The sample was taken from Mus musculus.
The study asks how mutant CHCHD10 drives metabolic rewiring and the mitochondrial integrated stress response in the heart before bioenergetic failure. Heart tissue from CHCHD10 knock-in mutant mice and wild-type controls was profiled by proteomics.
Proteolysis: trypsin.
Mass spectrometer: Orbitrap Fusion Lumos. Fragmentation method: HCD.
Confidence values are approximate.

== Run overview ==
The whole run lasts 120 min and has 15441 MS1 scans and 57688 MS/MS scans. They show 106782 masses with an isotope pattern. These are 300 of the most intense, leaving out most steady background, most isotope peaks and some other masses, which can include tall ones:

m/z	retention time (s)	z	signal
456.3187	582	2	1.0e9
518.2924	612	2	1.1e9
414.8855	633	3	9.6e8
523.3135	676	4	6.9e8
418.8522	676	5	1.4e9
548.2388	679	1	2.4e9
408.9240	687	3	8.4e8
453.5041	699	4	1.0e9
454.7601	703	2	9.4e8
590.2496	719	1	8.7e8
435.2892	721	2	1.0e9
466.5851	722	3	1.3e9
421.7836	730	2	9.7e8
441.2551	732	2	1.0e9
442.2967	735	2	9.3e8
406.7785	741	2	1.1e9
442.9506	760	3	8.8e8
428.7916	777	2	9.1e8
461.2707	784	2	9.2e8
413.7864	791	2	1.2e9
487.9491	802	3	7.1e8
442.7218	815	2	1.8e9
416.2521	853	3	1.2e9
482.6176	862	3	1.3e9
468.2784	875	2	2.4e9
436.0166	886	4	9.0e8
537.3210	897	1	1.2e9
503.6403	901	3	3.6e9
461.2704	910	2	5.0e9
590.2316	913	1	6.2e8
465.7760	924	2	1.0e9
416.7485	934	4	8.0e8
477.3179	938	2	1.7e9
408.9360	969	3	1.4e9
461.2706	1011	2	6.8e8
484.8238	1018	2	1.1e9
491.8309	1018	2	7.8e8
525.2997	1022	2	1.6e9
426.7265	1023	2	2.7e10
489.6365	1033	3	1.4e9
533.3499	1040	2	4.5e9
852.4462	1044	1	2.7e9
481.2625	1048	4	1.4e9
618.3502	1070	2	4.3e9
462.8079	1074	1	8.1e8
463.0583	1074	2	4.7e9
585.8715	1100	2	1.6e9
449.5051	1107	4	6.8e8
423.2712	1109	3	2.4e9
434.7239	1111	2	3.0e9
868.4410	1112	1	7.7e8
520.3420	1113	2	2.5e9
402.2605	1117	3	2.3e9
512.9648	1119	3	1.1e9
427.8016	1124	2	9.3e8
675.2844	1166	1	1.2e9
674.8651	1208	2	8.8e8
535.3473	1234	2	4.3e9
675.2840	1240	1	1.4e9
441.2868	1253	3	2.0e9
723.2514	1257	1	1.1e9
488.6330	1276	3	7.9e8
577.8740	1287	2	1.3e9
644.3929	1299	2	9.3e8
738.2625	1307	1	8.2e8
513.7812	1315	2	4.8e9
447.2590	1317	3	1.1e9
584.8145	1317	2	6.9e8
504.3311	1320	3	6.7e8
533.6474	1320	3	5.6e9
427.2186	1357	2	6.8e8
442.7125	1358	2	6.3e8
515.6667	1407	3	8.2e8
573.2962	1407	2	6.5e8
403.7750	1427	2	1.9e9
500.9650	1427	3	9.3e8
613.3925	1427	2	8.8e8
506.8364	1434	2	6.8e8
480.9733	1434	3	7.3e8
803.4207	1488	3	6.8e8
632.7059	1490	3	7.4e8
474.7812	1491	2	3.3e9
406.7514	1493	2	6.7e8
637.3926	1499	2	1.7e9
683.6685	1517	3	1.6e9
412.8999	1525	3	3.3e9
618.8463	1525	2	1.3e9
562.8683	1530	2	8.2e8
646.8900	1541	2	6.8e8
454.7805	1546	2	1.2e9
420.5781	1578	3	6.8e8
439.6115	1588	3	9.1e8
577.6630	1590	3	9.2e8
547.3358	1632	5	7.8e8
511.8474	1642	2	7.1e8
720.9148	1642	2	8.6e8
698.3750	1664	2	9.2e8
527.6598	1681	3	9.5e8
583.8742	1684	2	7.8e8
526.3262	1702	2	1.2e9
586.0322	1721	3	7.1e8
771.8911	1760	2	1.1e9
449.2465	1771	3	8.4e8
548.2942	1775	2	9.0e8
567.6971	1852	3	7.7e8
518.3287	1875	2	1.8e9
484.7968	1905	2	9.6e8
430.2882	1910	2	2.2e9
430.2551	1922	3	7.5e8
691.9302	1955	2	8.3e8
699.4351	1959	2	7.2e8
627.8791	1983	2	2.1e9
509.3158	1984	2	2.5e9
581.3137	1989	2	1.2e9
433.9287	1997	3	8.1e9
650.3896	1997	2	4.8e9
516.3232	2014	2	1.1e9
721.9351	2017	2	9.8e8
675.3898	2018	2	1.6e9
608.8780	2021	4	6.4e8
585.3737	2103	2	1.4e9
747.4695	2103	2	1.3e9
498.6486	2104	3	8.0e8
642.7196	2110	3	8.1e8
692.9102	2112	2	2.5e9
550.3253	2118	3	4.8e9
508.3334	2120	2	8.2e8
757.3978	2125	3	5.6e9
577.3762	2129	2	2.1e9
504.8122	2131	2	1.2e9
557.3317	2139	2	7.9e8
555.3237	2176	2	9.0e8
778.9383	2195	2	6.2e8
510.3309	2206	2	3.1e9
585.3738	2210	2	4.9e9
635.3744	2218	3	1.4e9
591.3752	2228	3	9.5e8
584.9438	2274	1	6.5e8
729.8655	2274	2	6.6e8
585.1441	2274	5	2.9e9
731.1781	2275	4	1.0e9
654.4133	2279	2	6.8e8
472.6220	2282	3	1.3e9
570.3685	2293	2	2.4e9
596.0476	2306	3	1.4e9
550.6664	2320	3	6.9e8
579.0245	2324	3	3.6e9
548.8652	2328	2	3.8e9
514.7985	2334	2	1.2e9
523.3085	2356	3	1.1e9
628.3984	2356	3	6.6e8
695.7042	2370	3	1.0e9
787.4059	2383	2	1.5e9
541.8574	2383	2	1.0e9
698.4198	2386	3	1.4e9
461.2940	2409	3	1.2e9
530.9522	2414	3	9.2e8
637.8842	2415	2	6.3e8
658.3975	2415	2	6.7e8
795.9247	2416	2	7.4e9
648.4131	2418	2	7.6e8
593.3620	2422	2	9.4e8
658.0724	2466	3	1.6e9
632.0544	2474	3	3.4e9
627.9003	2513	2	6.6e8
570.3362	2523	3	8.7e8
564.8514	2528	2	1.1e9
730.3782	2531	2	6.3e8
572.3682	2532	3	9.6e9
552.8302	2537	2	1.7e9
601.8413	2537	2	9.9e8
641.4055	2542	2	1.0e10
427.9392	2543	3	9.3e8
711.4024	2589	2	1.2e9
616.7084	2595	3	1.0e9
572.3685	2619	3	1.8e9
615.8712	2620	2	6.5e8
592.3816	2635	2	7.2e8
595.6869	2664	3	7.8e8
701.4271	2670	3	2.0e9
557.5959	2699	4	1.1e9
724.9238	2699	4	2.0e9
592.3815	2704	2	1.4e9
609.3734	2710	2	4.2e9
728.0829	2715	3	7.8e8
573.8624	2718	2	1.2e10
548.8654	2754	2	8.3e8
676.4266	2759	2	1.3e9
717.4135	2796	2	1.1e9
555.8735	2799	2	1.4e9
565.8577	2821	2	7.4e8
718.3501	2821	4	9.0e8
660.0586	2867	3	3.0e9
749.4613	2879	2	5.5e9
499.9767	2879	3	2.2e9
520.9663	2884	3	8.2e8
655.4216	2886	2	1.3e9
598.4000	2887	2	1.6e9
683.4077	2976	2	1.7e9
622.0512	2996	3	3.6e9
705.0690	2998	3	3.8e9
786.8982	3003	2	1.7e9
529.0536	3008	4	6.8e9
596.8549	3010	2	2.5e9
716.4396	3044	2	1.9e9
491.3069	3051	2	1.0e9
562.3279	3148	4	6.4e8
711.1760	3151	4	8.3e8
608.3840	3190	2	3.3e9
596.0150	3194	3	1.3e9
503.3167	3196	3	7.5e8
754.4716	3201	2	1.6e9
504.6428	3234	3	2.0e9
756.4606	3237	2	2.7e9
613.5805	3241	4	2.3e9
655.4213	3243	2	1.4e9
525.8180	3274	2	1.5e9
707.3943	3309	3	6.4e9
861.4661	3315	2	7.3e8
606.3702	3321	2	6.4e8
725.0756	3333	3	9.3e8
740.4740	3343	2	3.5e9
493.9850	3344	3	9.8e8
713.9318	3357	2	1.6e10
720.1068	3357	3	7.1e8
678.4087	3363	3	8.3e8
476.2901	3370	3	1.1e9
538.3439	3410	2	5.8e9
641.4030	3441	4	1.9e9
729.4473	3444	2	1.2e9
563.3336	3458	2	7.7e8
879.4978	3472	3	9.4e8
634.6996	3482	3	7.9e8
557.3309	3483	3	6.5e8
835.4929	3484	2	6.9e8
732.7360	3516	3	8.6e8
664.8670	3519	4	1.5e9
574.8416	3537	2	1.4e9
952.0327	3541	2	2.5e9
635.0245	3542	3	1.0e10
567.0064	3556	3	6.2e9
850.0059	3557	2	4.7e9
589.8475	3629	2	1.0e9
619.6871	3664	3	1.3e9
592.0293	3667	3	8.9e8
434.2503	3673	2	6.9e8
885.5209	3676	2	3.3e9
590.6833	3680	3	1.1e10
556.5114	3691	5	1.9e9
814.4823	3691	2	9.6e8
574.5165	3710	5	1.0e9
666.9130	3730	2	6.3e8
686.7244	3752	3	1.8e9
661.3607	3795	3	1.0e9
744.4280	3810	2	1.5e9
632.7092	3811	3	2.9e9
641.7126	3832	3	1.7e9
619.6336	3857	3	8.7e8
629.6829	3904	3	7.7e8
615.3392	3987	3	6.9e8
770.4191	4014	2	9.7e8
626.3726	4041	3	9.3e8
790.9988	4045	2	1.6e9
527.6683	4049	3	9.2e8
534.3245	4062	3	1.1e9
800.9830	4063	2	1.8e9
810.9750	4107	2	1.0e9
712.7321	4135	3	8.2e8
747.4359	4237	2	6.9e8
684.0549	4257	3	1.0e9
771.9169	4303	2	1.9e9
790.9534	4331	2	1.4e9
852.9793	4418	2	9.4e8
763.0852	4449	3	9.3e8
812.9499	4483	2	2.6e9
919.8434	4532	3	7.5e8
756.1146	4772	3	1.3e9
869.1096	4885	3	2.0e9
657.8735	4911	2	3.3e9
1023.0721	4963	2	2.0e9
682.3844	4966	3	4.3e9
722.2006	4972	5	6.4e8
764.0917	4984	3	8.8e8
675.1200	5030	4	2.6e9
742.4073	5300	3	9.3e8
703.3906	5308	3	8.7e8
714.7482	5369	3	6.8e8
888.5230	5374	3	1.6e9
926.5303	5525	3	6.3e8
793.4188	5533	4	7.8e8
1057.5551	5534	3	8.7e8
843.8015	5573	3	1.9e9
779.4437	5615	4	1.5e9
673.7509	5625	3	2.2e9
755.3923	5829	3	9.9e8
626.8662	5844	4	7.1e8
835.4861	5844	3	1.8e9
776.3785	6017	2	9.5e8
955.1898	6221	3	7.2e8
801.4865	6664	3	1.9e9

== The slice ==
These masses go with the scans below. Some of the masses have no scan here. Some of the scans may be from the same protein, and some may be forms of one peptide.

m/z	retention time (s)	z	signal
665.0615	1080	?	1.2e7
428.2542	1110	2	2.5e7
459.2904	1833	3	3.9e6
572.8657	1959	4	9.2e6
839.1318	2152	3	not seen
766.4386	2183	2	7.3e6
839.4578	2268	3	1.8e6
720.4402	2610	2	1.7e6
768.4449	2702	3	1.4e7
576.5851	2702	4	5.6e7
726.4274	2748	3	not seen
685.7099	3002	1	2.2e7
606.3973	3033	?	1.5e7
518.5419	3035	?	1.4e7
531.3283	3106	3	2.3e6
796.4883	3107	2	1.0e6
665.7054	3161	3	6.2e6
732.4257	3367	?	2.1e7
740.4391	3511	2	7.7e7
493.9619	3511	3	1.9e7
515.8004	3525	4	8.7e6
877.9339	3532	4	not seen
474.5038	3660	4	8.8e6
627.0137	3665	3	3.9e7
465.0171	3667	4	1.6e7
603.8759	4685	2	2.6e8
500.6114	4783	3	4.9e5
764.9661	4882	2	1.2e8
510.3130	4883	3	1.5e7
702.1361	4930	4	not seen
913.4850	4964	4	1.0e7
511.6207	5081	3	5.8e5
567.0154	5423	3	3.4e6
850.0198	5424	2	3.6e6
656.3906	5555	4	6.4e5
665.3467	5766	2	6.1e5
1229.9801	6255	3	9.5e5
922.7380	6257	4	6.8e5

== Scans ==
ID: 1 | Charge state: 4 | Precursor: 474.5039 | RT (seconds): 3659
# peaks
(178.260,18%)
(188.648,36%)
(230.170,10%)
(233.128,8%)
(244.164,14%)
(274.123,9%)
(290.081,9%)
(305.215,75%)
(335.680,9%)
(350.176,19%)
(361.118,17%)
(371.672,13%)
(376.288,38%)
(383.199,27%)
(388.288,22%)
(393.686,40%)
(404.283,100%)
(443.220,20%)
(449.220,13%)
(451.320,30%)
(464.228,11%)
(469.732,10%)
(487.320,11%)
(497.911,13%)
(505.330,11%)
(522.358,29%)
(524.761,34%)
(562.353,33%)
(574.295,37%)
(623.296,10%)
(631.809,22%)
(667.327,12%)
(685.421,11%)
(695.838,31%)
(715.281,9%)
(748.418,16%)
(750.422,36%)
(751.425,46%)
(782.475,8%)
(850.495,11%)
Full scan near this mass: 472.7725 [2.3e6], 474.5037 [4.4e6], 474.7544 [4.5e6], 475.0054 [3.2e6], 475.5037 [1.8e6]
Assignment: no peptide assigned

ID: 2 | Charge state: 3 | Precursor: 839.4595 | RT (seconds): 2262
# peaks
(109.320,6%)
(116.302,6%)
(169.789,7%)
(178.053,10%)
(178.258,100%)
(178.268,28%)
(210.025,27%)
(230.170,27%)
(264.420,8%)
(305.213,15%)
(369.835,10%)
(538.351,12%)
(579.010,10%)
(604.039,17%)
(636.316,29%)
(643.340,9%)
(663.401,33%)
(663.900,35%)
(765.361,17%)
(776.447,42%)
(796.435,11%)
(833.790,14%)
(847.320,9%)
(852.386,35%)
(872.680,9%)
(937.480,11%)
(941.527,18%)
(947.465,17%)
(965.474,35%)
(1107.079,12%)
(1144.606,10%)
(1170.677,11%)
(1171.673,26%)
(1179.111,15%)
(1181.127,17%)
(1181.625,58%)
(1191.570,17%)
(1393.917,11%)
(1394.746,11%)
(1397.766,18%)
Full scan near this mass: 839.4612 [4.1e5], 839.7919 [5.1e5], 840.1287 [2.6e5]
Assignment: (tmtpro)-SEN(deam)ESLPEPK(tmtpro)EESK(tmtpro) (strong)
Peak identities:
305.213 → cleaved tag
538.351 → y2
636.316 → b3
663.401 → y6 2+
663.900 → y6 2+ iso1
765.361 → b4
776.447 → y8 2+
796.435 → y4
833.790 → precursor-NH3 3+
852.386 → b5
937.480 → a6
947.465 → b6-H2O
965.474 → b6
1191.570 → b8

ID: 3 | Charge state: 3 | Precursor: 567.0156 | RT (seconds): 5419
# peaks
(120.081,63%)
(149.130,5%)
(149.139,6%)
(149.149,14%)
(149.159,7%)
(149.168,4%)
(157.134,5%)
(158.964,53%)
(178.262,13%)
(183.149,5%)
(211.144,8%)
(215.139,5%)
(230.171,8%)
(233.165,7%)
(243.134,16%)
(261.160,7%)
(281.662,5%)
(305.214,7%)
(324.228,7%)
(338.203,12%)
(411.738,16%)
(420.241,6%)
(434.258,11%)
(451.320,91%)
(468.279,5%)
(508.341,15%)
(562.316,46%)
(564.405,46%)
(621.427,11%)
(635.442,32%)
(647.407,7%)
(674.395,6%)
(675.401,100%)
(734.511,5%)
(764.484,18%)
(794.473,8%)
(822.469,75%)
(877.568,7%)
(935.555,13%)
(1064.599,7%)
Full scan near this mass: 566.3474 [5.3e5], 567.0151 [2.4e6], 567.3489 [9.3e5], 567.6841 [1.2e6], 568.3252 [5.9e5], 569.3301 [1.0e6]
Assignment: (tmtpro)-EQLFLEALK(tmtpro) (very strong)
Peak identities:
120.081 → F immonium
215.139 → int(LE-CO)
233.165 → int(LF-CO)
243.134 → int(LE)
261.160 → int(LF)
305.214 → cleaved tag
434.258 → b1
451.320 → y1
562.316 → b2
564.405 → y2
635.442 → y3
647.407 → a3
675.401 → b3
764.484 → y4
794.473 → a4
822.469 → b4
877.568 → y5
935.555 → b5
1064.599 → b6

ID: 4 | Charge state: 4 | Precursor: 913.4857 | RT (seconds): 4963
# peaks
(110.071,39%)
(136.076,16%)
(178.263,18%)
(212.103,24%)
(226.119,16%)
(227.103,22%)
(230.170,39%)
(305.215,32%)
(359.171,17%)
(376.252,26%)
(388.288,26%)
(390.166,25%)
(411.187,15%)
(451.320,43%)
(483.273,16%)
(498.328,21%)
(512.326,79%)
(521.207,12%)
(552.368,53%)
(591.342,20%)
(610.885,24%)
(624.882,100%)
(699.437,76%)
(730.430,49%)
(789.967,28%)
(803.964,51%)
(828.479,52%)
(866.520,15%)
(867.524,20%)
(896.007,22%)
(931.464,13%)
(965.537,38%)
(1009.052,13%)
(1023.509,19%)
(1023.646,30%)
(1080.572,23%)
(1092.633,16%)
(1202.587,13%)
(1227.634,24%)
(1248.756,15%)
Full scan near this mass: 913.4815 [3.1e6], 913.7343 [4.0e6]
Assignment: (tmtpro)-ASQK(tmtpro)PQPNFPSPEYMIFDHEFTK(tmtpro) (very strong)
Peak identities:
110.071 → H immonium
136.076 → Y immonium
212.103 → int(PN)
226.119 → int(PQ)
227.103 → int(PE)
305.215 → cleaved tag
359.171 → int(PNF)
376.252 → b1
390.166 → int(PEY)
411.187 → int(PSPE)
451.320 → y1
483.273 → y5 2+
512.326 → b4 2+
521.207 → int(PEYM)
552.368 → y2
591.342 → b3
624.882 → b6 2+
699.437 → y3
730.430 → b8 2+
803.964 → b9 2+
828.479 → y4
896.007 → b11 2+
965.537 → y5
1009.052 → b13 2+
1023.646 → b4
1080.572 → y6
1227.634 → y7
1248.756 → b6

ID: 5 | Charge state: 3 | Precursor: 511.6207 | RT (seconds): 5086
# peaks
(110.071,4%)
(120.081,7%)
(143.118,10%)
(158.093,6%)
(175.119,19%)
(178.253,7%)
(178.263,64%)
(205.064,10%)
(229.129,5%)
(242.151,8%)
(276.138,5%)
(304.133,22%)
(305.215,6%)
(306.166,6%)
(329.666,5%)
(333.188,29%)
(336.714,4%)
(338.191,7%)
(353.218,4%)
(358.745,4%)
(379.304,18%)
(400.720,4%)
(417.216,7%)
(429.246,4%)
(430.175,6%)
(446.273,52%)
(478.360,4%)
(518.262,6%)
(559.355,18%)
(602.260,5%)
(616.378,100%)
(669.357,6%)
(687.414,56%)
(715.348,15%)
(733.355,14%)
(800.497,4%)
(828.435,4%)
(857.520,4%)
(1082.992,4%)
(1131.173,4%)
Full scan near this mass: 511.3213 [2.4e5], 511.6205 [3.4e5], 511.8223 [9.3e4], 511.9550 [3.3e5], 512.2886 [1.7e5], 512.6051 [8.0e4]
Assignment: M(ox)GVITASGLAGLLSAR (very strong)
Peak identities:
158.093 → y1-NH3
175.119 → y1
205.064 → b2
229.129 → y2-NH3
242.151 → int(GLA)
276.138 → a3
304.133 → b3
333.188 → y3
353.218 → b4-CH4SO
417.216 → b4
429.246 → y4-NH3
446.273 → y4
518.262 → b5
559.355 → y5
616.378 → y6
669.357 → b8-CH4SO
687.414 → y7
715.348 → b8-H2O
733.355 → b8
800.497 → y8
828.435 → b9-H2O
857.520 → y9

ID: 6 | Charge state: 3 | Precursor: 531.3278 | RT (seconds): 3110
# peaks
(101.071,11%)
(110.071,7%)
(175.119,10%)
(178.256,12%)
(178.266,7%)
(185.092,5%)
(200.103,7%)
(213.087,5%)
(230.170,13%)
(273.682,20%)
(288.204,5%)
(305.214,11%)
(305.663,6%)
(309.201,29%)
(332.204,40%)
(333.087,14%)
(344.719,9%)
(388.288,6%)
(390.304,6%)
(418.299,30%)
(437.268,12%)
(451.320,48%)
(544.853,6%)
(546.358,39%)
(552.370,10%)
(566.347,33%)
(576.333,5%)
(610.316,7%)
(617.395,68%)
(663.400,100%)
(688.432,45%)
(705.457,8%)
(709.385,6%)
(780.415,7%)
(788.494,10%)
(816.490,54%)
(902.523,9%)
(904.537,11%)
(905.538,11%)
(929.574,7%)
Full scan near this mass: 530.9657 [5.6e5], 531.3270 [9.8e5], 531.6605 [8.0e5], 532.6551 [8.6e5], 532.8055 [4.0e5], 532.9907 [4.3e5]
Assignment: (tmtpro)-LQAAQLPDK(tmtpro) (very strong)
Peak identities:
101.071 → Q immonium
185.092 → int(PD-CO)
200.103 → int(QA)
213.087 → int(PD)
305.214 → cleaved tag
332.204 → y3 2+
390.304 → a1
418.299 → b1
451.320 → y1
546.358 → b2
566.347 → y2
617.395 → b3
663.400 → y3
688.432 → b4
788.494 → a5
816.490 → b5
904.537 → y5
905.538 → y5 iso1
929.574 → b6

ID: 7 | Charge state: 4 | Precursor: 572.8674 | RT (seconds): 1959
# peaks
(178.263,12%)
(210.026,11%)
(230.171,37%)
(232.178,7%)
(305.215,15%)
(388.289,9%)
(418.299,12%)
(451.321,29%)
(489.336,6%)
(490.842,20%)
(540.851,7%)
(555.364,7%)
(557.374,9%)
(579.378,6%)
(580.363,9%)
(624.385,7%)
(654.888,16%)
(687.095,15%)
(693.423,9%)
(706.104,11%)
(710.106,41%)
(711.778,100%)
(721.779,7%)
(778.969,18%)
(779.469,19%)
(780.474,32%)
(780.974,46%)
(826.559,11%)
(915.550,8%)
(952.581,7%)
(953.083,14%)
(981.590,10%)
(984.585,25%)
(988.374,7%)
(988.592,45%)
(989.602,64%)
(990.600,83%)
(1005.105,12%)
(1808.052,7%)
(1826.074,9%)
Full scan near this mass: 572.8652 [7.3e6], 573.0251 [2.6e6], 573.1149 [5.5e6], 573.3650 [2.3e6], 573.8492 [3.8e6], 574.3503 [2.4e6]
Assignment: (tmtpro)-LAK(tmtpro)EEEPK(tmtpro)K(tmtpro) (strong)
Peak identities:
305.215 → cleaved tag
418.299 → b1
451.321 → y1
489.336 → b2
490.842 → y3 2+
555.364 → y4 2+
624.385 → y8 3+
654.888 → b6 2+

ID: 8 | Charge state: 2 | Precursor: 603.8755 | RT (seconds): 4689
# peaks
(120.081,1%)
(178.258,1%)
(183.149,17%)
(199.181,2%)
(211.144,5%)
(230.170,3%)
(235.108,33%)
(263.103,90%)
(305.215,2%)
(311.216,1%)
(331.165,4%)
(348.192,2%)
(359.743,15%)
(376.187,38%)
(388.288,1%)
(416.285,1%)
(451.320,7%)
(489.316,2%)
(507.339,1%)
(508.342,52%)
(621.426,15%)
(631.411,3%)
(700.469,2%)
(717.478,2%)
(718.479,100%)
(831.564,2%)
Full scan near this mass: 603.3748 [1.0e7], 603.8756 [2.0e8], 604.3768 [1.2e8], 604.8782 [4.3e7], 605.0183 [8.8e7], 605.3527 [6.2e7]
Assignment: DFLIPIGK(tmtpro) (very strong)
Peak identities:
120.081 → F immonium
183.149 → int(IP-CO)
211.144 → int(IP)
235.108 → a2
263.103 → b2
305.215 → cleaved tag
348.192 → a3
359.743 → y4 2+
376.187 → b3
416.285 → y5 2+
451.320 → y1
508.342 → y2
621.426 → y3
700.469 → y4-H2O
718.479 → y4
831.564 → y5

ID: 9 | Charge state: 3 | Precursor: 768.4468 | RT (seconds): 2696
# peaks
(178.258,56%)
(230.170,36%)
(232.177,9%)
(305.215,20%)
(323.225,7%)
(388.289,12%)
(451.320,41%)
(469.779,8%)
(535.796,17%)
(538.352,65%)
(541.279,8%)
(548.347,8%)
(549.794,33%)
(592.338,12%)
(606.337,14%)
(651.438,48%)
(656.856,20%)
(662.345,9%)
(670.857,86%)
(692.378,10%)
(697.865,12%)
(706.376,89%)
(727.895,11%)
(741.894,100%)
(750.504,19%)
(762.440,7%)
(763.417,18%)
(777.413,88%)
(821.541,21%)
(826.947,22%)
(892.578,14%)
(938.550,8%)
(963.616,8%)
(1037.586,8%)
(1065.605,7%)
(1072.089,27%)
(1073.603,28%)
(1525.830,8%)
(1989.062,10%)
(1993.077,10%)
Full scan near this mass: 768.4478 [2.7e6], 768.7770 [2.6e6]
Assignment: (tmtpro)-SRPVGHC(cam)LEAAAVLSK(tmtpro) (very strong)
Peak identities:
305.215 → cleaved tag
451.320 → y1
469.779 → b6 2+
538.352 → y2
541.279 → b7-NH3 2+
548.347 → b2
549.794 → b7 2+
606.337 → b8 2+
651.438 → y3
662.345 → b9-NH3 2+
670.857 → b9 2+
697.865 → b10-NH3 2+
706.376 → b10 2+
741.894 → b11 2+
750.504 → y4
762.440 → precursor-H2O 3+
777.413 → b12 2+
821.541 → y5
826.947 → b13 2+
892.578 → y6
938.550 → b6
963.616 → y7

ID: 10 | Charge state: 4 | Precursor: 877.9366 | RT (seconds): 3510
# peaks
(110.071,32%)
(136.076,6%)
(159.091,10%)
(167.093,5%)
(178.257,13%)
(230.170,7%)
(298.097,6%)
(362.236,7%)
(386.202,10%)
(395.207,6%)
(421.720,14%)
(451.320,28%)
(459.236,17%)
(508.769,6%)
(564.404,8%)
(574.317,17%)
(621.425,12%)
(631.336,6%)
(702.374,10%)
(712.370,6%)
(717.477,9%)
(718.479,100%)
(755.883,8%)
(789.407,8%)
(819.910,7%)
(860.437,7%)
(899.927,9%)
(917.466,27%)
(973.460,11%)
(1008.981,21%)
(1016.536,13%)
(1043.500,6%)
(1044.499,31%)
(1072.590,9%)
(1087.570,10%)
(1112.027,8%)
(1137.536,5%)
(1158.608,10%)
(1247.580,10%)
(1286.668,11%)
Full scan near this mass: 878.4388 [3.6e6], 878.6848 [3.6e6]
Assignment: (tmtpro)-GPN(deam)GASAGVAAQHSQC(cam)FAAWYGHC(cam)PGLK(tmtpro) (very strong)
Peak identities:
110.071 → H immonium
136.076 → Y immonium
159.091 → W immonium
298.097 → int(HC(cam))
362.236 → b1
451.320 → y1
564.404 → y2
574.317 → b3
621.425 → y3
631.336 → b4
702.374 → b5
712.370 → b13 2+
718.479 → y4
755.883 → b14 2+
789.407 → b6
819.910 → b15 2+
860.437 → b7
899.927 → b16 2+
917.466 → b8
973.460 → b17 2+
1008.981 → b18 2+
1016.536 → b9
1043.500 → y15 2+
1044.499 → b19 2+
1072.590 → y7
1087.570 → b10
1112.027 → y16 2+
1137.536 → b20 2+
1158.608 → b11
1247.580 → b22 2+
1286.668 → b12

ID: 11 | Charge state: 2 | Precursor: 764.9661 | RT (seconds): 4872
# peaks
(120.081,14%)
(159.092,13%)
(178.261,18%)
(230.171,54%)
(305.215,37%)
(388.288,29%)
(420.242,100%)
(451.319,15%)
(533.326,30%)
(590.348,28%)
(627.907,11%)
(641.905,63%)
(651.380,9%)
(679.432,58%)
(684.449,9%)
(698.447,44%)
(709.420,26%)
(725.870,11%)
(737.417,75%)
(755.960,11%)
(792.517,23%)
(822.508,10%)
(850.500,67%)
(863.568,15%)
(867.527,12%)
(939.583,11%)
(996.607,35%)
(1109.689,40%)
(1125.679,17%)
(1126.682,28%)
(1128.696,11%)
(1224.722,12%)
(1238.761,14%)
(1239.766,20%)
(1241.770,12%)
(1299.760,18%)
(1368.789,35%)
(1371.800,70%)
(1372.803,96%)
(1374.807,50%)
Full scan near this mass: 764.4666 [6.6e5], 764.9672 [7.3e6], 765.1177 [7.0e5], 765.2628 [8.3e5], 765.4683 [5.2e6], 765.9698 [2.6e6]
Assignment: (tmtpro)-DIGFIK(tmtpro)LD (very strong)
Peak identities:
120.081 → F immonium
305.215 → cleaved tag
420.242 → b1
533.326 → b2
590.348 → b3
641.905 → b6 2+
679.432 → y3
698.447 → b7 2+
709.420 → a4
737.417 → b4
755.960 → precursor-H2O 2+
792.517 → y4
822.508 → a5
850.500 → b5
939.583 → y5
996.607 → y6
1109.689 → y7

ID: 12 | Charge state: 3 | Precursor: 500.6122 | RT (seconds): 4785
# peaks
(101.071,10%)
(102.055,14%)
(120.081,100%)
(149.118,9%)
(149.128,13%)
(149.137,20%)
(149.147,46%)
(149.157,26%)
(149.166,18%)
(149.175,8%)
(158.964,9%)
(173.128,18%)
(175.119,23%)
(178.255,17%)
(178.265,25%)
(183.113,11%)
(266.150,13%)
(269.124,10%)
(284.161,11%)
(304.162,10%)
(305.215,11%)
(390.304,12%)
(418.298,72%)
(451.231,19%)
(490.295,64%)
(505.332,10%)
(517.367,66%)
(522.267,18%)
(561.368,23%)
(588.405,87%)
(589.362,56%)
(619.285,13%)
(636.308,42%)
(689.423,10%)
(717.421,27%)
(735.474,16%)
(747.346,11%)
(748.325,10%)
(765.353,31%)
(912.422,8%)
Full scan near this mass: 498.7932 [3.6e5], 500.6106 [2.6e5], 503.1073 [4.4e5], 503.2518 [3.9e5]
Assignment: (tmtpro)-IVAFENAFER (very strong)
Peak identities:
102.055 → E immonium
120.081 → F immonium
175.119 → y1
304.162 → y2
305.215 → cleaved tag
390.304 → a1
418.298 → b1
451.231 → y3
517.367 → b2
522.267 → y4
588.405 → b3
619.285 → y5-NH3
636.308 → y5
735.474 → b4
747.346 → y6-H2O
748.325 → y6-NH3
765.353 → y6
912.422 → y7

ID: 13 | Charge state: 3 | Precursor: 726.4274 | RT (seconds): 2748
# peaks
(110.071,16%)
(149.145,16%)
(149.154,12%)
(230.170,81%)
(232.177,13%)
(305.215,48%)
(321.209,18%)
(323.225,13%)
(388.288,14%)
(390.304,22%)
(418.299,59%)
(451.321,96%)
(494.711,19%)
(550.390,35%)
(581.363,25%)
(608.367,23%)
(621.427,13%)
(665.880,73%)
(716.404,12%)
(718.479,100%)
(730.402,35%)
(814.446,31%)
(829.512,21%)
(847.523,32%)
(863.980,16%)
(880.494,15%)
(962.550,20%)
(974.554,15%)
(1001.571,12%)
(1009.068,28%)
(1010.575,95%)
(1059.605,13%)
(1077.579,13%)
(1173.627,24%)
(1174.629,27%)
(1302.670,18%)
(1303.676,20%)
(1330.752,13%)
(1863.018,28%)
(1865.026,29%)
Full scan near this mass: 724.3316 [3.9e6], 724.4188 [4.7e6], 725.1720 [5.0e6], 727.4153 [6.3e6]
Assignment: (tmtpro)-LYSK(tmtpro)DDEPAVK(tmtpro) (very strong)
Peak identities:
305.215 → cleaved tag
390.304 → a1
418.299 → b1
451.321 → y1
550.390 → y2
581.363 → b2
608.367 → b5 2+
621.427 → y3
665.880 → b6 2+
718.479 → y4
730.402 → b7 2+
814.446 → b9 2+
829.512 → y5-H2O
847.523 → y5
863.980 → b10 2+
880.494 → y10 2+
962.550 → y6
1077.579 → y7
1330.752 → b6

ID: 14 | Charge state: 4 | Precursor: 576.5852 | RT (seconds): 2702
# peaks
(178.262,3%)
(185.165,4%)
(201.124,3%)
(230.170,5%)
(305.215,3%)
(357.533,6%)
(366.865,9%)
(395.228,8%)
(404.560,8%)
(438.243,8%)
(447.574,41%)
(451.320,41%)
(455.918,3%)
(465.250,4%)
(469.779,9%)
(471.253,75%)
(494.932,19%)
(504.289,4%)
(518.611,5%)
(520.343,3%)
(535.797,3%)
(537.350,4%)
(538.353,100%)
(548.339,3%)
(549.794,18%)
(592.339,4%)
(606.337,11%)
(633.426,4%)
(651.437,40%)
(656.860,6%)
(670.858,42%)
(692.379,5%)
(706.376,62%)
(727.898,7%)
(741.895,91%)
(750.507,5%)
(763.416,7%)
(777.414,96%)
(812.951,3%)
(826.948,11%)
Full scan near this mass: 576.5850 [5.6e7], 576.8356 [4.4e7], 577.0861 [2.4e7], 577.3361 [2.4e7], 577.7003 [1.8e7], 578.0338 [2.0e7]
Same neutral mass as scan 9, in a different charge state and at about the same time. Shared peaks include that scan's b10 2+, b11 2+, b12 2+, b13 2+, y1, y2, y3 and y4.
Assignment: (tmtpro)-SRPVGHC(cam)LEAAAVLSK(tmtpro) (very strong)
Peak identities:
201.124 → int(LS)
305.215 → cleaved tag
366.865 → b7 3+
404.560 → b8 3+
447.574 → b9 3+
451.320 → y1
469.779 → b6 2+
471.253 → b10 3+
494.932 → b11 3+
518.611 → b12 3+
520.343 → y2-H2O
538.353 → y2
549.794 → b7 2+
606.337 → b8 2+
633.426 → y3-H2O
651.437 → y3
670.858 → b9 2+
706.376 → b10 2+
741.895 → b11 2+
750.507 → y4
777.414 → b12 2+
826.948 → b13 2+

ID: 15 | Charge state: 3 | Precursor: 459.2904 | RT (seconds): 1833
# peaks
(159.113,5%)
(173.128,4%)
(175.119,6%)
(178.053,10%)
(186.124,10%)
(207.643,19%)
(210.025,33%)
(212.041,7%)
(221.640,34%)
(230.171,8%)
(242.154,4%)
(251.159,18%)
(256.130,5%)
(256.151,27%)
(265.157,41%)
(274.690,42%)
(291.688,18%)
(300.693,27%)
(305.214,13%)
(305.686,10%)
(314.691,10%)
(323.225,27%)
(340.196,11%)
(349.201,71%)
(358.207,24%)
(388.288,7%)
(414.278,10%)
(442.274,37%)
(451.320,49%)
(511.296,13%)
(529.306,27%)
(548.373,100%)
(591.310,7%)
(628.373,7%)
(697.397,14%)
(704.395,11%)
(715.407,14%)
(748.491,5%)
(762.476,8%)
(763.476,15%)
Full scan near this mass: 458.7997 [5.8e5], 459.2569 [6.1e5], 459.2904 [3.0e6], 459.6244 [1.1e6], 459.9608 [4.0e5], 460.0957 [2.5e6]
Assignment: (tmtpro)-HSVSLPK(tmtpro) (very strong)
Peak identities:
221.640 → b1 2+
256.151 → b2-H2O 2+
265.157 → b2 2+
274.690 → y2 2+
305.214 → cleaved tag
305.686 → b3-H2O 2+
314.691 → b3 2+
349.201 → b4-H2O 2+
358.207 → b4 2+
414.278 → a1
442.274 → b1
451.320 → y1
511.296 → b2-H2O
529.306 → b2
548.373 → y2
628.373 → b3
697.397 → b4-H2O
715.407 → b4
748.491 → y4

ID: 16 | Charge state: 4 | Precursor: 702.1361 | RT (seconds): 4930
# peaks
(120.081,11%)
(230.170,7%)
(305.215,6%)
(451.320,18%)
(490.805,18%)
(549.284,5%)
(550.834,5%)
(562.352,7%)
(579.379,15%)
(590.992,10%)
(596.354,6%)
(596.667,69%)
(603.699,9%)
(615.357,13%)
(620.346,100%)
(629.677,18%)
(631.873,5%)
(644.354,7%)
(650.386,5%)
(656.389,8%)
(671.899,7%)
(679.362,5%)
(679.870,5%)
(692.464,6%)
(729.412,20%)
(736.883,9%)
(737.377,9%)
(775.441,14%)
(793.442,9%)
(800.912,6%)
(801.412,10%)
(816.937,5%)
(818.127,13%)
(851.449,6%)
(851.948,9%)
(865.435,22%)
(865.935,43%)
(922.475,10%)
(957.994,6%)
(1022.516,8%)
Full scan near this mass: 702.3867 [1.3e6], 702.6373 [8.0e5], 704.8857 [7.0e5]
Assignment: (tmtpro)-EDIRPEEIADQELAEAIQK(tmtpro) (strong)
Peak identities:
305.215 → cleaved tag
451.320 → y1
549.284 → b2
562.352 → y2-NH3
579.379 → y2
644.354 → b3-H2O
679.362 → b9 2+
679.870 → b9 2+ iso1
692.464 → y3
736.883 → b10 2+
800.912 → b11 2+
801.412 → b11 2+ iso1
865.435 → b12 2+
865.935 → b12 2+ iso1

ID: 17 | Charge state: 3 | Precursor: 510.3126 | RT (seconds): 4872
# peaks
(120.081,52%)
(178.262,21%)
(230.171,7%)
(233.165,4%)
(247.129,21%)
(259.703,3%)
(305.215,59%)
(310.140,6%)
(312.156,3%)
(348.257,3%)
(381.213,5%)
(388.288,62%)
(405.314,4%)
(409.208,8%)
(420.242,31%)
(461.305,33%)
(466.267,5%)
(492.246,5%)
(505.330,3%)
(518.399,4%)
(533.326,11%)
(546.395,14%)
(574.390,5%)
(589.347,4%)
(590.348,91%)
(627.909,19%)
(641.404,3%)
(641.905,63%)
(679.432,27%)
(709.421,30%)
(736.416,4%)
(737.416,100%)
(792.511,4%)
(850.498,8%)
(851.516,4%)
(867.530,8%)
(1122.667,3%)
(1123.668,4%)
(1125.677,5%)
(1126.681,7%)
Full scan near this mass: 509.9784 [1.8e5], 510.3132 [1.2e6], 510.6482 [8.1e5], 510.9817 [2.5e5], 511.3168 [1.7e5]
Same neutral mass as scan 11, in a different charge state and at about the same time. The peaks in common include scan 11's b1, b2, b3, b4, b5, b6 2+, y3 and y4.
Assignment: (tmtpro)-DIGFIK(tmtpro)LD (very strong)
Peak identities:
120.081 → F immonium
247.129 → y2
305.215 → cleaved tag
420.242 → b1
505.330 → a2
518.399 → int(IK(tmtpro)-CO)
533.326 → b2
546.395 → int(IK(tmtpro))
590.348 → b3
641.905 → b6 2+
679.432 → y3
709.421 → a4
737.416 → b4
792.511 → y4
850.498 → b5

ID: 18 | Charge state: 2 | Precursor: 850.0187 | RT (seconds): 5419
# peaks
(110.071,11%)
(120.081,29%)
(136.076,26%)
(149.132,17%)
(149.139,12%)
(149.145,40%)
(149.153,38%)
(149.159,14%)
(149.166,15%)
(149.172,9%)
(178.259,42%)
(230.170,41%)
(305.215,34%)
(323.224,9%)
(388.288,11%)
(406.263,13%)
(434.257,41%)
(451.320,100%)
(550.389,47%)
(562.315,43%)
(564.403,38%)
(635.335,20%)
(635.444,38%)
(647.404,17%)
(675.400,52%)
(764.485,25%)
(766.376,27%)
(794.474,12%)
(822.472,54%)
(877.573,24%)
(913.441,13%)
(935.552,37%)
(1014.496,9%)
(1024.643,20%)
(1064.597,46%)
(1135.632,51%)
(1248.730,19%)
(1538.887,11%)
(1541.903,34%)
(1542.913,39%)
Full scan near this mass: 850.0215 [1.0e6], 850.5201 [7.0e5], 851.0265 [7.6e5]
Same neutral mass as scan 3, at another charge and at about the same time. Recurring here: that scan's b4, b5, b6, y1, y2, y3, y4 and y5.
Assignment: (tmtpro)-EQLFLEALK(tmtpro) (very strong)
Peak identities:
120.081 → F immonium
305.215 → cleaved tag
406.263 → a1
434.257 → b1
451.320 → y1
562.315 → b2
564.403 → y2
635.444 → y3
647.404 → a3
675.400 → b3
764.485 → y4
794.474 → a4
822.472 → b4
877.573 → y5
935.552 → b5
1024.643 → y6
1064.597 → b6
1135.632 → b7
1248.730 → b8

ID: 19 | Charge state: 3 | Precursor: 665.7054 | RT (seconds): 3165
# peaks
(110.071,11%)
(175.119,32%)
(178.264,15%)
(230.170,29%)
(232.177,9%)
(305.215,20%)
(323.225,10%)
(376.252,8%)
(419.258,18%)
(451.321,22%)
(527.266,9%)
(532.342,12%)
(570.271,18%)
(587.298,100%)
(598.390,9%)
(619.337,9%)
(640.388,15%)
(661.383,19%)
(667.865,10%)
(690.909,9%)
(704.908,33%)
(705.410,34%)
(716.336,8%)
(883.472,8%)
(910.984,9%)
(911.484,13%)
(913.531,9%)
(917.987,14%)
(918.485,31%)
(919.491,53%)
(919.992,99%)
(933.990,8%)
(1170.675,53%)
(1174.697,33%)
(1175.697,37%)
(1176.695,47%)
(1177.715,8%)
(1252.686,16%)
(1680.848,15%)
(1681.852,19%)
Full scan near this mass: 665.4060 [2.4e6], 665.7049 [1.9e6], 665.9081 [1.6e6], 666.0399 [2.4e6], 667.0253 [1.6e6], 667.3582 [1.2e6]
Assignment: (tmtpro)-NLEWK(tmtpro)EPPSMR (very strong)
Peak identities:
175.119 → y1
305.215 → cleaved tag
419.258 → b1
532.342 → b2
570.271 → y5-NH3
587.298 → y5
640.388 → b5 2+
661.383 → b3
667.865 → y8 2+
704.908 → b6 2+
705.410 → b6 2+ iso1
716.336 → y6

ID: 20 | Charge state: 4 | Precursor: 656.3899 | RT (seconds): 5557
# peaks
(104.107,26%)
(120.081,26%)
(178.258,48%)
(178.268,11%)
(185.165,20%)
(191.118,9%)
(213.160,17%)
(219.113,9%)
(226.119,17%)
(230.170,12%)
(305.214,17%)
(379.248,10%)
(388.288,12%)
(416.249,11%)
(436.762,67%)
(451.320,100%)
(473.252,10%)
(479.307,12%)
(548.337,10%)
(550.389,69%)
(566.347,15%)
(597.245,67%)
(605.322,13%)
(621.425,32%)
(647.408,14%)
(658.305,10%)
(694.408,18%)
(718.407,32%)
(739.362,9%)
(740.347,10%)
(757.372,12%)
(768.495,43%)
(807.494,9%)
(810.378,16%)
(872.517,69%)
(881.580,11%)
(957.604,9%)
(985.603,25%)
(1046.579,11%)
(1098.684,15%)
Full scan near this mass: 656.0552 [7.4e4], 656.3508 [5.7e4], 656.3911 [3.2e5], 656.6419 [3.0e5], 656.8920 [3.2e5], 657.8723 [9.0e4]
Assignment: VLEDNSVPQVK(tmtpro)DIIFAVK(tmtpro) (strong)
Peak identities:
120.081 → F immonium
185.165 → a2
213.160 → b2
305.214 → cleaved tag
451.320 → y1
550.389 → y2
621.425 → y3
647.408 → int(VK(tmtpro)D)
658.305 → b6
739.362 → b7-H2O
740.347 → b7-NH3
757.372 → b7
768.495 → y4
872.517 → int(PQVK(tmtpro)D)
881.580 → y5
985.603 → int(PQVK(tmtpro)DI)

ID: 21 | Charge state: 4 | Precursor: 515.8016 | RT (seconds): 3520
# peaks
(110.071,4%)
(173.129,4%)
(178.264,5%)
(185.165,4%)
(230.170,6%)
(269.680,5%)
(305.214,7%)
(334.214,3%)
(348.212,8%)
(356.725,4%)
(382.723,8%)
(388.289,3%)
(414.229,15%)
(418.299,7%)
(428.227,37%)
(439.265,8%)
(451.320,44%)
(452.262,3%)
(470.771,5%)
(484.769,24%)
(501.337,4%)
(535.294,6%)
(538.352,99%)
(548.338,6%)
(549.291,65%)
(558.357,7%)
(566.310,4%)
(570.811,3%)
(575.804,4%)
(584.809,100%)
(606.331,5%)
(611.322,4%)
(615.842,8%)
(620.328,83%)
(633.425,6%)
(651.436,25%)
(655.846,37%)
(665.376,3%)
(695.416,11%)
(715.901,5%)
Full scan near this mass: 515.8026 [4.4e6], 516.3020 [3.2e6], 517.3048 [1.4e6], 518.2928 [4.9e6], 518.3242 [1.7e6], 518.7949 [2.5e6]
Relative to scan 14, this peptide measures about 243.13 Da lighter. Shared peaks include scan 14's y1, y2 and y3. Shifted by that mass, divided by the ion's charge: that scan's b6 2+ to 348.212 (b4 2+ here), b7 2+ to 428.227 (b5 2+ here), b8 2+ to 484.769 (b6 2+ here), b9 2+ to 549.291 (b7 2+ here), b10 2+ to 584.809 (b8 2+ here).
Assignment: (tmtpro)-PVGHC(cam)LEAAAVLSK(tmtpro) (very strong)
Peak identities:
110.071 → H immonium
269.680 → y2 2+
305.214 → cleaved tag
348.212 → b4 2+
428.227 → b5 2+
451.320 → y1
484.769 → b6 2+
501.337 → b2
538.352 → y2
549.291 → b7 2+
558.357 → b3
575.804 → b8-H2O 2+
584.809 → b8 2+
611.322 → b9-H2O 2+
620.328 → b9 2+
633.425 → y3-H2O
651.436 → y3
655.846 → b10 2+
695.416 → b4

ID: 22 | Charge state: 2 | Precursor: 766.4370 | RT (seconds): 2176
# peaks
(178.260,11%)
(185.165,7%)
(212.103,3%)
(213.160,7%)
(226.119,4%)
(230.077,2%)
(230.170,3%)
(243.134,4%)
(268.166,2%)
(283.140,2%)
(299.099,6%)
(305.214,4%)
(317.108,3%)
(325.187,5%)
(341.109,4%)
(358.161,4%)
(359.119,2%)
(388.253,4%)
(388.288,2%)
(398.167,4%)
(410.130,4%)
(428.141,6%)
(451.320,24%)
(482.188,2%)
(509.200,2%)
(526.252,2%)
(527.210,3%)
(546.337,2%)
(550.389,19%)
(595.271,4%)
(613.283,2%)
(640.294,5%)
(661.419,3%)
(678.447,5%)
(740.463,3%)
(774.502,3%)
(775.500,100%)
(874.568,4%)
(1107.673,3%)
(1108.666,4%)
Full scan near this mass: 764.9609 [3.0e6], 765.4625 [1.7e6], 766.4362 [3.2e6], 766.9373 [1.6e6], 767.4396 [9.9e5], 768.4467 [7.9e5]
Compared with scan 20, the neutral mass is about 1090.67 Da lighter. Recurring here: scan 20's b2, y1 and y2.
Assignment: VLEDNSVPQVK(tmtpro) (very strong)
Peak identities:
185.165 → a2
213.160 → b2
226.119 → int(PQ)
230.077 → int(DN)
243.134 → int(LE)
299.099 → int(DNS-H2O)
305.214 → cleaved tag
317.108 → int(DNS)
325.187 → int(VPQ)
341.109 → int(EDN-H2O)
358.161 → int(LED)
359.119 → int(EDN)
451.320 → y1
550.389 → y2
640.294 → b6-H2O
661.419 → y3-NH3
678.447 → y3
775.500 → y4
874.568 → y5

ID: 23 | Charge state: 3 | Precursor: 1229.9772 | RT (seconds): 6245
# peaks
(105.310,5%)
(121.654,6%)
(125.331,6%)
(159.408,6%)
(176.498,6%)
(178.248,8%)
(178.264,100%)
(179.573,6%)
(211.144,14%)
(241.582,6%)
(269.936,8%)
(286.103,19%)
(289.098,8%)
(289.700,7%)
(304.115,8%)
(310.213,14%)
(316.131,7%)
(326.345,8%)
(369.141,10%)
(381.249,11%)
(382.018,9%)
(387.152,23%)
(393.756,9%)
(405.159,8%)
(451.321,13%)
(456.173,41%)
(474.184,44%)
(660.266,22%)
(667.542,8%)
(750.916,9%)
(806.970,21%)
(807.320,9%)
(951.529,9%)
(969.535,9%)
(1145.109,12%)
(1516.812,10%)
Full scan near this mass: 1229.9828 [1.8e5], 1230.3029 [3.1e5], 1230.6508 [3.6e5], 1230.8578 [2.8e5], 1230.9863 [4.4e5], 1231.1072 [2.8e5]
Assignment: (ac)-SSSTSWELPLVAVC(cam)QVTSTPNK(tmtpro)QENFK(tmtpro) (strong)
Peak identities:
286.103 → b3-H2O
304.115 → b3
310.213 → int(PLV)
381.249 → int(PLVA)
387.152 → b4-H2O
405.159 → b4
451.321 → y1
474.184 → b5-H2O
660.266 → b6-H2O
806.970 → y8 2+
807.320 → b7
951.529 → y11 2+
969.535 → y5
1145.109 → y14 2+

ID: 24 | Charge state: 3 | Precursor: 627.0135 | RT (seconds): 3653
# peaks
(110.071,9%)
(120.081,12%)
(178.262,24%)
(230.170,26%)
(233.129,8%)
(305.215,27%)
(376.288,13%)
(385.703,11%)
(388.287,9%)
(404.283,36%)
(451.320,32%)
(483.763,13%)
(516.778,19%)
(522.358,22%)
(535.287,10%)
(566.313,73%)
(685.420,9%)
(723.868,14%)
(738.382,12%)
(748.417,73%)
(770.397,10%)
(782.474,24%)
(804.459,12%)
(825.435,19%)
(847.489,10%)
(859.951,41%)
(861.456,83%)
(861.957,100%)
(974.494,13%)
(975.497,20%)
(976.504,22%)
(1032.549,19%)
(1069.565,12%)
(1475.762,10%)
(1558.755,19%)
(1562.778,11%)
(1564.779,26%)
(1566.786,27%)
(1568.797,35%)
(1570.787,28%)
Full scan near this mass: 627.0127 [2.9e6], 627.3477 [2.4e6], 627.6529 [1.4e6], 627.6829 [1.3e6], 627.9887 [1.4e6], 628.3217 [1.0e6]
Assignment: not identified

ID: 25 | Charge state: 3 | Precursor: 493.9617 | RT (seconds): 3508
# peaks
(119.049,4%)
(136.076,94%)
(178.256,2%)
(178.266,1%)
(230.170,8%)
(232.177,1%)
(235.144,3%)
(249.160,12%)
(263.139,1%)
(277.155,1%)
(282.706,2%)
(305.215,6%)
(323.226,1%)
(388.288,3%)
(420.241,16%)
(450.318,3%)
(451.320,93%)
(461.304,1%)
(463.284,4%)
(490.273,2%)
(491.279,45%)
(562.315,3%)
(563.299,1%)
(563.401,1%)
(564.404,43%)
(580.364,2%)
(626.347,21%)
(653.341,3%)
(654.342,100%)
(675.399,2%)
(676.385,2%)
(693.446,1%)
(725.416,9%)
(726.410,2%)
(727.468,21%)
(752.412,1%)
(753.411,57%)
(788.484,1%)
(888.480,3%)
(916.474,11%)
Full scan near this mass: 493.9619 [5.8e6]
Assignment: (tmtpro)-DAYVYLK(tmtpro) (very strong)
Peak identities:
136.076 → Y immonium
235.144 → int(YV-CO)
249.160 → int(YL-CO)
263.139 → int(YV)
277.155 → int(YL)
282.706 → y2 2+
305.215 → cleaved tag
420.241 → b1
451.320 → y1
463.284 → a2
491.279 → b2
564.404 → y2
626.347 → a3
654.342 → b3
725.416 → a4
727.468 → y3
753.411 → b4
888.480 → a5
916.474 → b5

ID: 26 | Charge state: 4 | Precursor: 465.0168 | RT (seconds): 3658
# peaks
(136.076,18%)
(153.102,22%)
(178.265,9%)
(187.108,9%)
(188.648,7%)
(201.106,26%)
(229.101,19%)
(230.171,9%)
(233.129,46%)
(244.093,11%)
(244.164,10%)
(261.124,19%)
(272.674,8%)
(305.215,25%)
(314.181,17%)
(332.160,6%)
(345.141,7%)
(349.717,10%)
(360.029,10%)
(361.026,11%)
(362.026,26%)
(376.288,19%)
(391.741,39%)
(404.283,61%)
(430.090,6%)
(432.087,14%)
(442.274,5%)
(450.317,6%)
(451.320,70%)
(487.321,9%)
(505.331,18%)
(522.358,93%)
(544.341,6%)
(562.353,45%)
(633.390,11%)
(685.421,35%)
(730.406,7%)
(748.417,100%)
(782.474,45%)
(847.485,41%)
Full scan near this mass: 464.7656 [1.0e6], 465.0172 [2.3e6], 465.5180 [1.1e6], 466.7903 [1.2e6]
Assignment: (tmtpro)-VTGADVPMPYAK(tmtpro) (very strong)
Peak identities:
136.076 → Y immonium
201.106 → int(PM-CO)
229.101 → int(PM)
233.129 → int(PY-CO)
244.093 → int(GAD)
261.124 → int(PY)
305.215 → cleaved tag
332.160 → int(PYA)
345.141 → int(TGAD)
376.288 → a1
391.741 → y4 2+
404.283 → b1
451.320 → y1
487.321 → b2-H2O
505.331 → b2
522.358 → y2
544.341 → b3-H2O
562.353 → b3
633.390 → b4
685.421 → y3
730.406 → b5-H2O
748.417 → b5
782.474 → y4
847.485 → b6

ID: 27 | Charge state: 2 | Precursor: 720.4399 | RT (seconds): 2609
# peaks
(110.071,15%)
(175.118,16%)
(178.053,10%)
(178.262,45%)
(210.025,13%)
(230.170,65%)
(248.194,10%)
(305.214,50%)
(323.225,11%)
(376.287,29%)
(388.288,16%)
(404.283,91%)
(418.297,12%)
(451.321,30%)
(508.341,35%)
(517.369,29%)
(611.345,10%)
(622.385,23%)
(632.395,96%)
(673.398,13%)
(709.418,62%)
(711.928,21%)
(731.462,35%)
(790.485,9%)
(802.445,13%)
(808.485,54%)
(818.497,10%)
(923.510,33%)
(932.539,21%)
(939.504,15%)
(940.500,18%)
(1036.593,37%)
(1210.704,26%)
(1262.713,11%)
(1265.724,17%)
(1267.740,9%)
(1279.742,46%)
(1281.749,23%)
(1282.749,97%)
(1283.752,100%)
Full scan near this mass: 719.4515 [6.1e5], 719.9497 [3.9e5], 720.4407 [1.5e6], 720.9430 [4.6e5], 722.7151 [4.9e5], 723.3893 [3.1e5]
Assignment: (tmtpro)-VIDVSNGK(tmtpro) (very strong)
Peak identities:
305.214 → cleaved tag
376.287 → a1
404.283 → b1
451.321 → y1
508.341 → y2
517.369 → b2
622.385 → y3
632.395 → b3
709.418 → y4
711.928 → precursor-NH3 2+
731.462 → b4
808.485 → y5
818.497 → b5
923.510 → y6
932.539 → b6
1036.593 → y7

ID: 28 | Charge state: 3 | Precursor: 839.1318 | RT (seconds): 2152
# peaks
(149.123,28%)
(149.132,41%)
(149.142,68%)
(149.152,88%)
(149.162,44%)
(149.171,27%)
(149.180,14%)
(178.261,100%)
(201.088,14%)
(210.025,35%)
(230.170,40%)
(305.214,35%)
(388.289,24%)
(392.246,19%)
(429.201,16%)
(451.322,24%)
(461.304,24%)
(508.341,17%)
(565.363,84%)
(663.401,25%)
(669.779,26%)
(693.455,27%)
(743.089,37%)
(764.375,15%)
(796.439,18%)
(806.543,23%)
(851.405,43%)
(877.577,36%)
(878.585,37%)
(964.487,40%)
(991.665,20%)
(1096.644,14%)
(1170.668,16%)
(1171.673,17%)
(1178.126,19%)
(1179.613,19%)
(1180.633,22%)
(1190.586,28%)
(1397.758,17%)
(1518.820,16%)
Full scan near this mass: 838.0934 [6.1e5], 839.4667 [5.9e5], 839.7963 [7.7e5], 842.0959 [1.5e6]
Compared with scan 2, the neutral mass is about 0.98 Da lighter. Shared peaks include scan 2's y4 and y6 2+. Moved by the same mass: that scan's b4 to 764.375, b5 to 851.405, b6 to 964.487, b8 to 1190.586.
Assignment: (tmtpro)-SENESLPEPK(tmtpro)EESK(tmtpro) (very strong)
Peak identities:
305.214 → cleaved tag
392.246 → b1
451.322 → y1
663.401 → y6 2+
764.375 → b4
796.439 → y4
851.405 → b5
964.487 → b6
1190.586 → b8

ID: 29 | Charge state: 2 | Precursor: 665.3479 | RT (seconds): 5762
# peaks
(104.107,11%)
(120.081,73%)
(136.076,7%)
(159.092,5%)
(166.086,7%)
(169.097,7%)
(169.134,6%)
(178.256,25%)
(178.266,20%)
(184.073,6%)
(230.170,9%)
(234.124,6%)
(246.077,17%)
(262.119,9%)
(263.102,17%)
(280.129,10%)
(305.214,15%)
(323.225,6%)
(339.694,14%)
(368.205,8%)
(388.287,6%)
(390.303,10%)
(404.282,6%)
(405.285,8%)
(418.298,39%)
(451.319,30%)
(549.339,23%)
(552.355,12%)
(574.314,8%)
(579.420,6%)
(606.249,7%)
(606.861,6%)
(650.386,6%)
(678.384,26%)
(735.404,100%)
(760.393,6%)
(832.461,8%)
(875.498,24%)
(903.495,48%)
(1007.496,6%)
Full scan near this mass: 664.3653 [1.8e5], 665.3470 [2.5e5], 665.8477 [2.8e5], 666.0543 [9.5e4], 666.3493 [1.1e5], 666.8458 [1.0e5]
Assignment: (tmtpro)-IMEGPAFNF (very strong)
Peak identities:
120.081 → F immonium
166.086 → y1
169.097 → int(PA)
262.119 → y2-H2O
263.102 → y2-NH3
280.129 → y2
305.214 → cleaved tag
390.303 → a1
418.298 → b1
549.339 → b2
650.386 → a3
678.384 → b3
735.404 → b4
832.461 → b5
875.498 → a6
903.495 → b6

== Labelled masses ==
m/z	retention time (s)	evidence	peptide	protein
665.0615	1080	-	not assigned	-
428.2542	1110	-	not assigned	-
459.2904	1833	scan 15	(tmtpro)-HSVSLPK(tmtpro)	Apool
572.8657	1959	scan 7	(tmtpro)-LAK(tmtpro)EEEPK(tmtpro)K(tmtpro)	Apool
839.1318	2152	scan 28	(tmtpro)-SENESLPEPK(tmtpro)EESK(tmtpro)	Apool
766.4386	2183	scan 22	VLEDNSVPQVK(tmtpro)	Pdhb
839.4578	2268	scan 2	(tmtpro)-SEN(deam)ESLPEPK(tmtpro)EESK(tmtpro)	Apool
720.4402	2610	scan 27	(tmtpro)-VIDVSNGK(tmtpro)	Cryzl1
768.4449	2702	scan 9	(tmtpro)-SRPVGHC(cam)LEAAAVLSK(tmtpro)	Pdhb
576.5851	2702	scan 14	(tmtpro)-SRPVGHC(cam)LEAAAVLSK(tmtpro)	Pdhb
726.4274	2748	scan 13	(tmtpro)-LYSK(tmtpro)DDEPAVK(tmtpro)	Cryzl1
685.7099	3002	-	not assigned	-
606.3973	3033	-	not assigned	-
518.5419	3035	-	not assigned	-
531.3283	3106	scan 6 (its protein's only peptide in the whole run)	(tmtpro)-LQAAQLPDK(tmtpro)	Cd68 (rests on one peptide)
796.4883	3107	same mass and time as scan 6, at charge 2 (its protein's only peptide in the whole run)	(tmtpro)-LQAAQLPDK(tmtpro)	Cd68 (rests on one peptide)
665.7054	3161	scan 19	(tmtpro)-NLEWK(tmtpro)EPPSMR	Fcgrt
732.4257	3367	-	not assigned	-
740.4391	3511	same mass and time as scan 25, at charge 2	(tmtpro)-DAYVYLK(tmtpro)	Apool
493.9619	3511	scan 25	(tmtpro)-DAYVYLK(tmtpro)	Apool
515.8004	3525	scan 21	(tmtpro)-PVGHC(cam)LEAAAVLSK(tmtpro)	Pdhb
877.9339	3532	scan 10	(tmtpro)-GPN(deam)GASAGVAAQHSQC(cam)FAAWYGHC(cam)PGLK(tmtpro)	Pdhb
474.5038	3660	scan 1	not assigned	-
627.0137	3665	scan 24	not assigned	-
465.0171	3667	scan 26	(tmtpro)-VTGADVPMPYAK(tmtpro)	Pdhb
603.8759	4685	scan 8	DFLIPIGK(tmtpro)	Pdhb
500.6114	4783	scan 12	(tmtpro)-IVAFENAFER	Uso1
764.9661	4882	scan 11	(tmtpro)-DIGFIK(tmtpro)LD	Rps29
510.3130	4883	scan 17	(tmtpro)-DIGFIK(tmtpro)LD	Rps29
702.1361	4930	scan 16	(tmtpro)-EDIRPEEIADQELAEAIQK(tmtpro)	Ddi2
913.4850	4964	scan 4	(tmtpro)-ASQK(tmtpro)PQPNFPSPEYMIFDHEFTK(tmtpro)	Uso1
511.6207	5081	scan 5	M(ox)GVITASGLAGLLSAR	Apool
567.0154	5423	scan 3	(tmtpro)-EQLFLEALK(tmtpro)	Fcgrt
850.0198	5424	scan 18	(tmtpro)-EQLFLEALK(tmtpro)	Fcgrt
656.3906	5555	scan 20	VLEDNSVPQVK(tmtpro)DIIFAVK(tmtpro)	Pdhb
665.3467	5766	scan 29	(tmtpro)-IMEGPAFNF	Pdhb
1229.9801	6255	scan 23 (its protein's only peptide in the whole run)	(ac)-SSSTSWELPLVAVC(cam)QVTSTPNK(tmtpro)QENFK(tmtpro)	Nit1 (rests on one peptide)
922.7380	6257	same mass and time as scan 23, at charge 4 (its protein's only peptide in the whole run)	(ac)-SSSTSWELPLVAVC(cam)QVTSTPNK(tmtpro)QENFK(tmtpro)	Nit1 (rests on one peptide)

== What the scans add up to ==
- Scans 2, 5, 7, 15, 25 and 28: 5 peptides of MICOS complex subunit Mic27 (Apool, Q78IK4). These scans cover residues 25-33, 99-105, 115-130, 187-200 and 216-222 of its 265 residues.
- Scans 3, 18 and 19: 2 peptides of IgG receptor FcRn large subunit p51 (Fcgrt, Q61559). These scans cover residues 93-101 and 196-206 of its 365 residues.
- Scans 4 and 12: 2 peptides of General vesicular transport factor p115 (Uso1, Q9Z1Z0). These scans cover residues 203-212 and 593-615 of its 959 residues.
- Scans 8, 9, 10, 14, 20, 21, 22, 26 and 29: 8 peptides of Pyruvate dehydrogenase E1 component subunit beta, mitochondrial (Pdhb, Q9D051). These scans cover residues 146-173, 220-227, 243-258, 309-317 and 325-354 of its 359 residues.
- Scans 13 and 27: 2 peptides of Quinone oxidoreductase-like protein 1 (Cryzl1, Q921W4). These scans cover residues 195-202 and 228-238 of its 348 residues.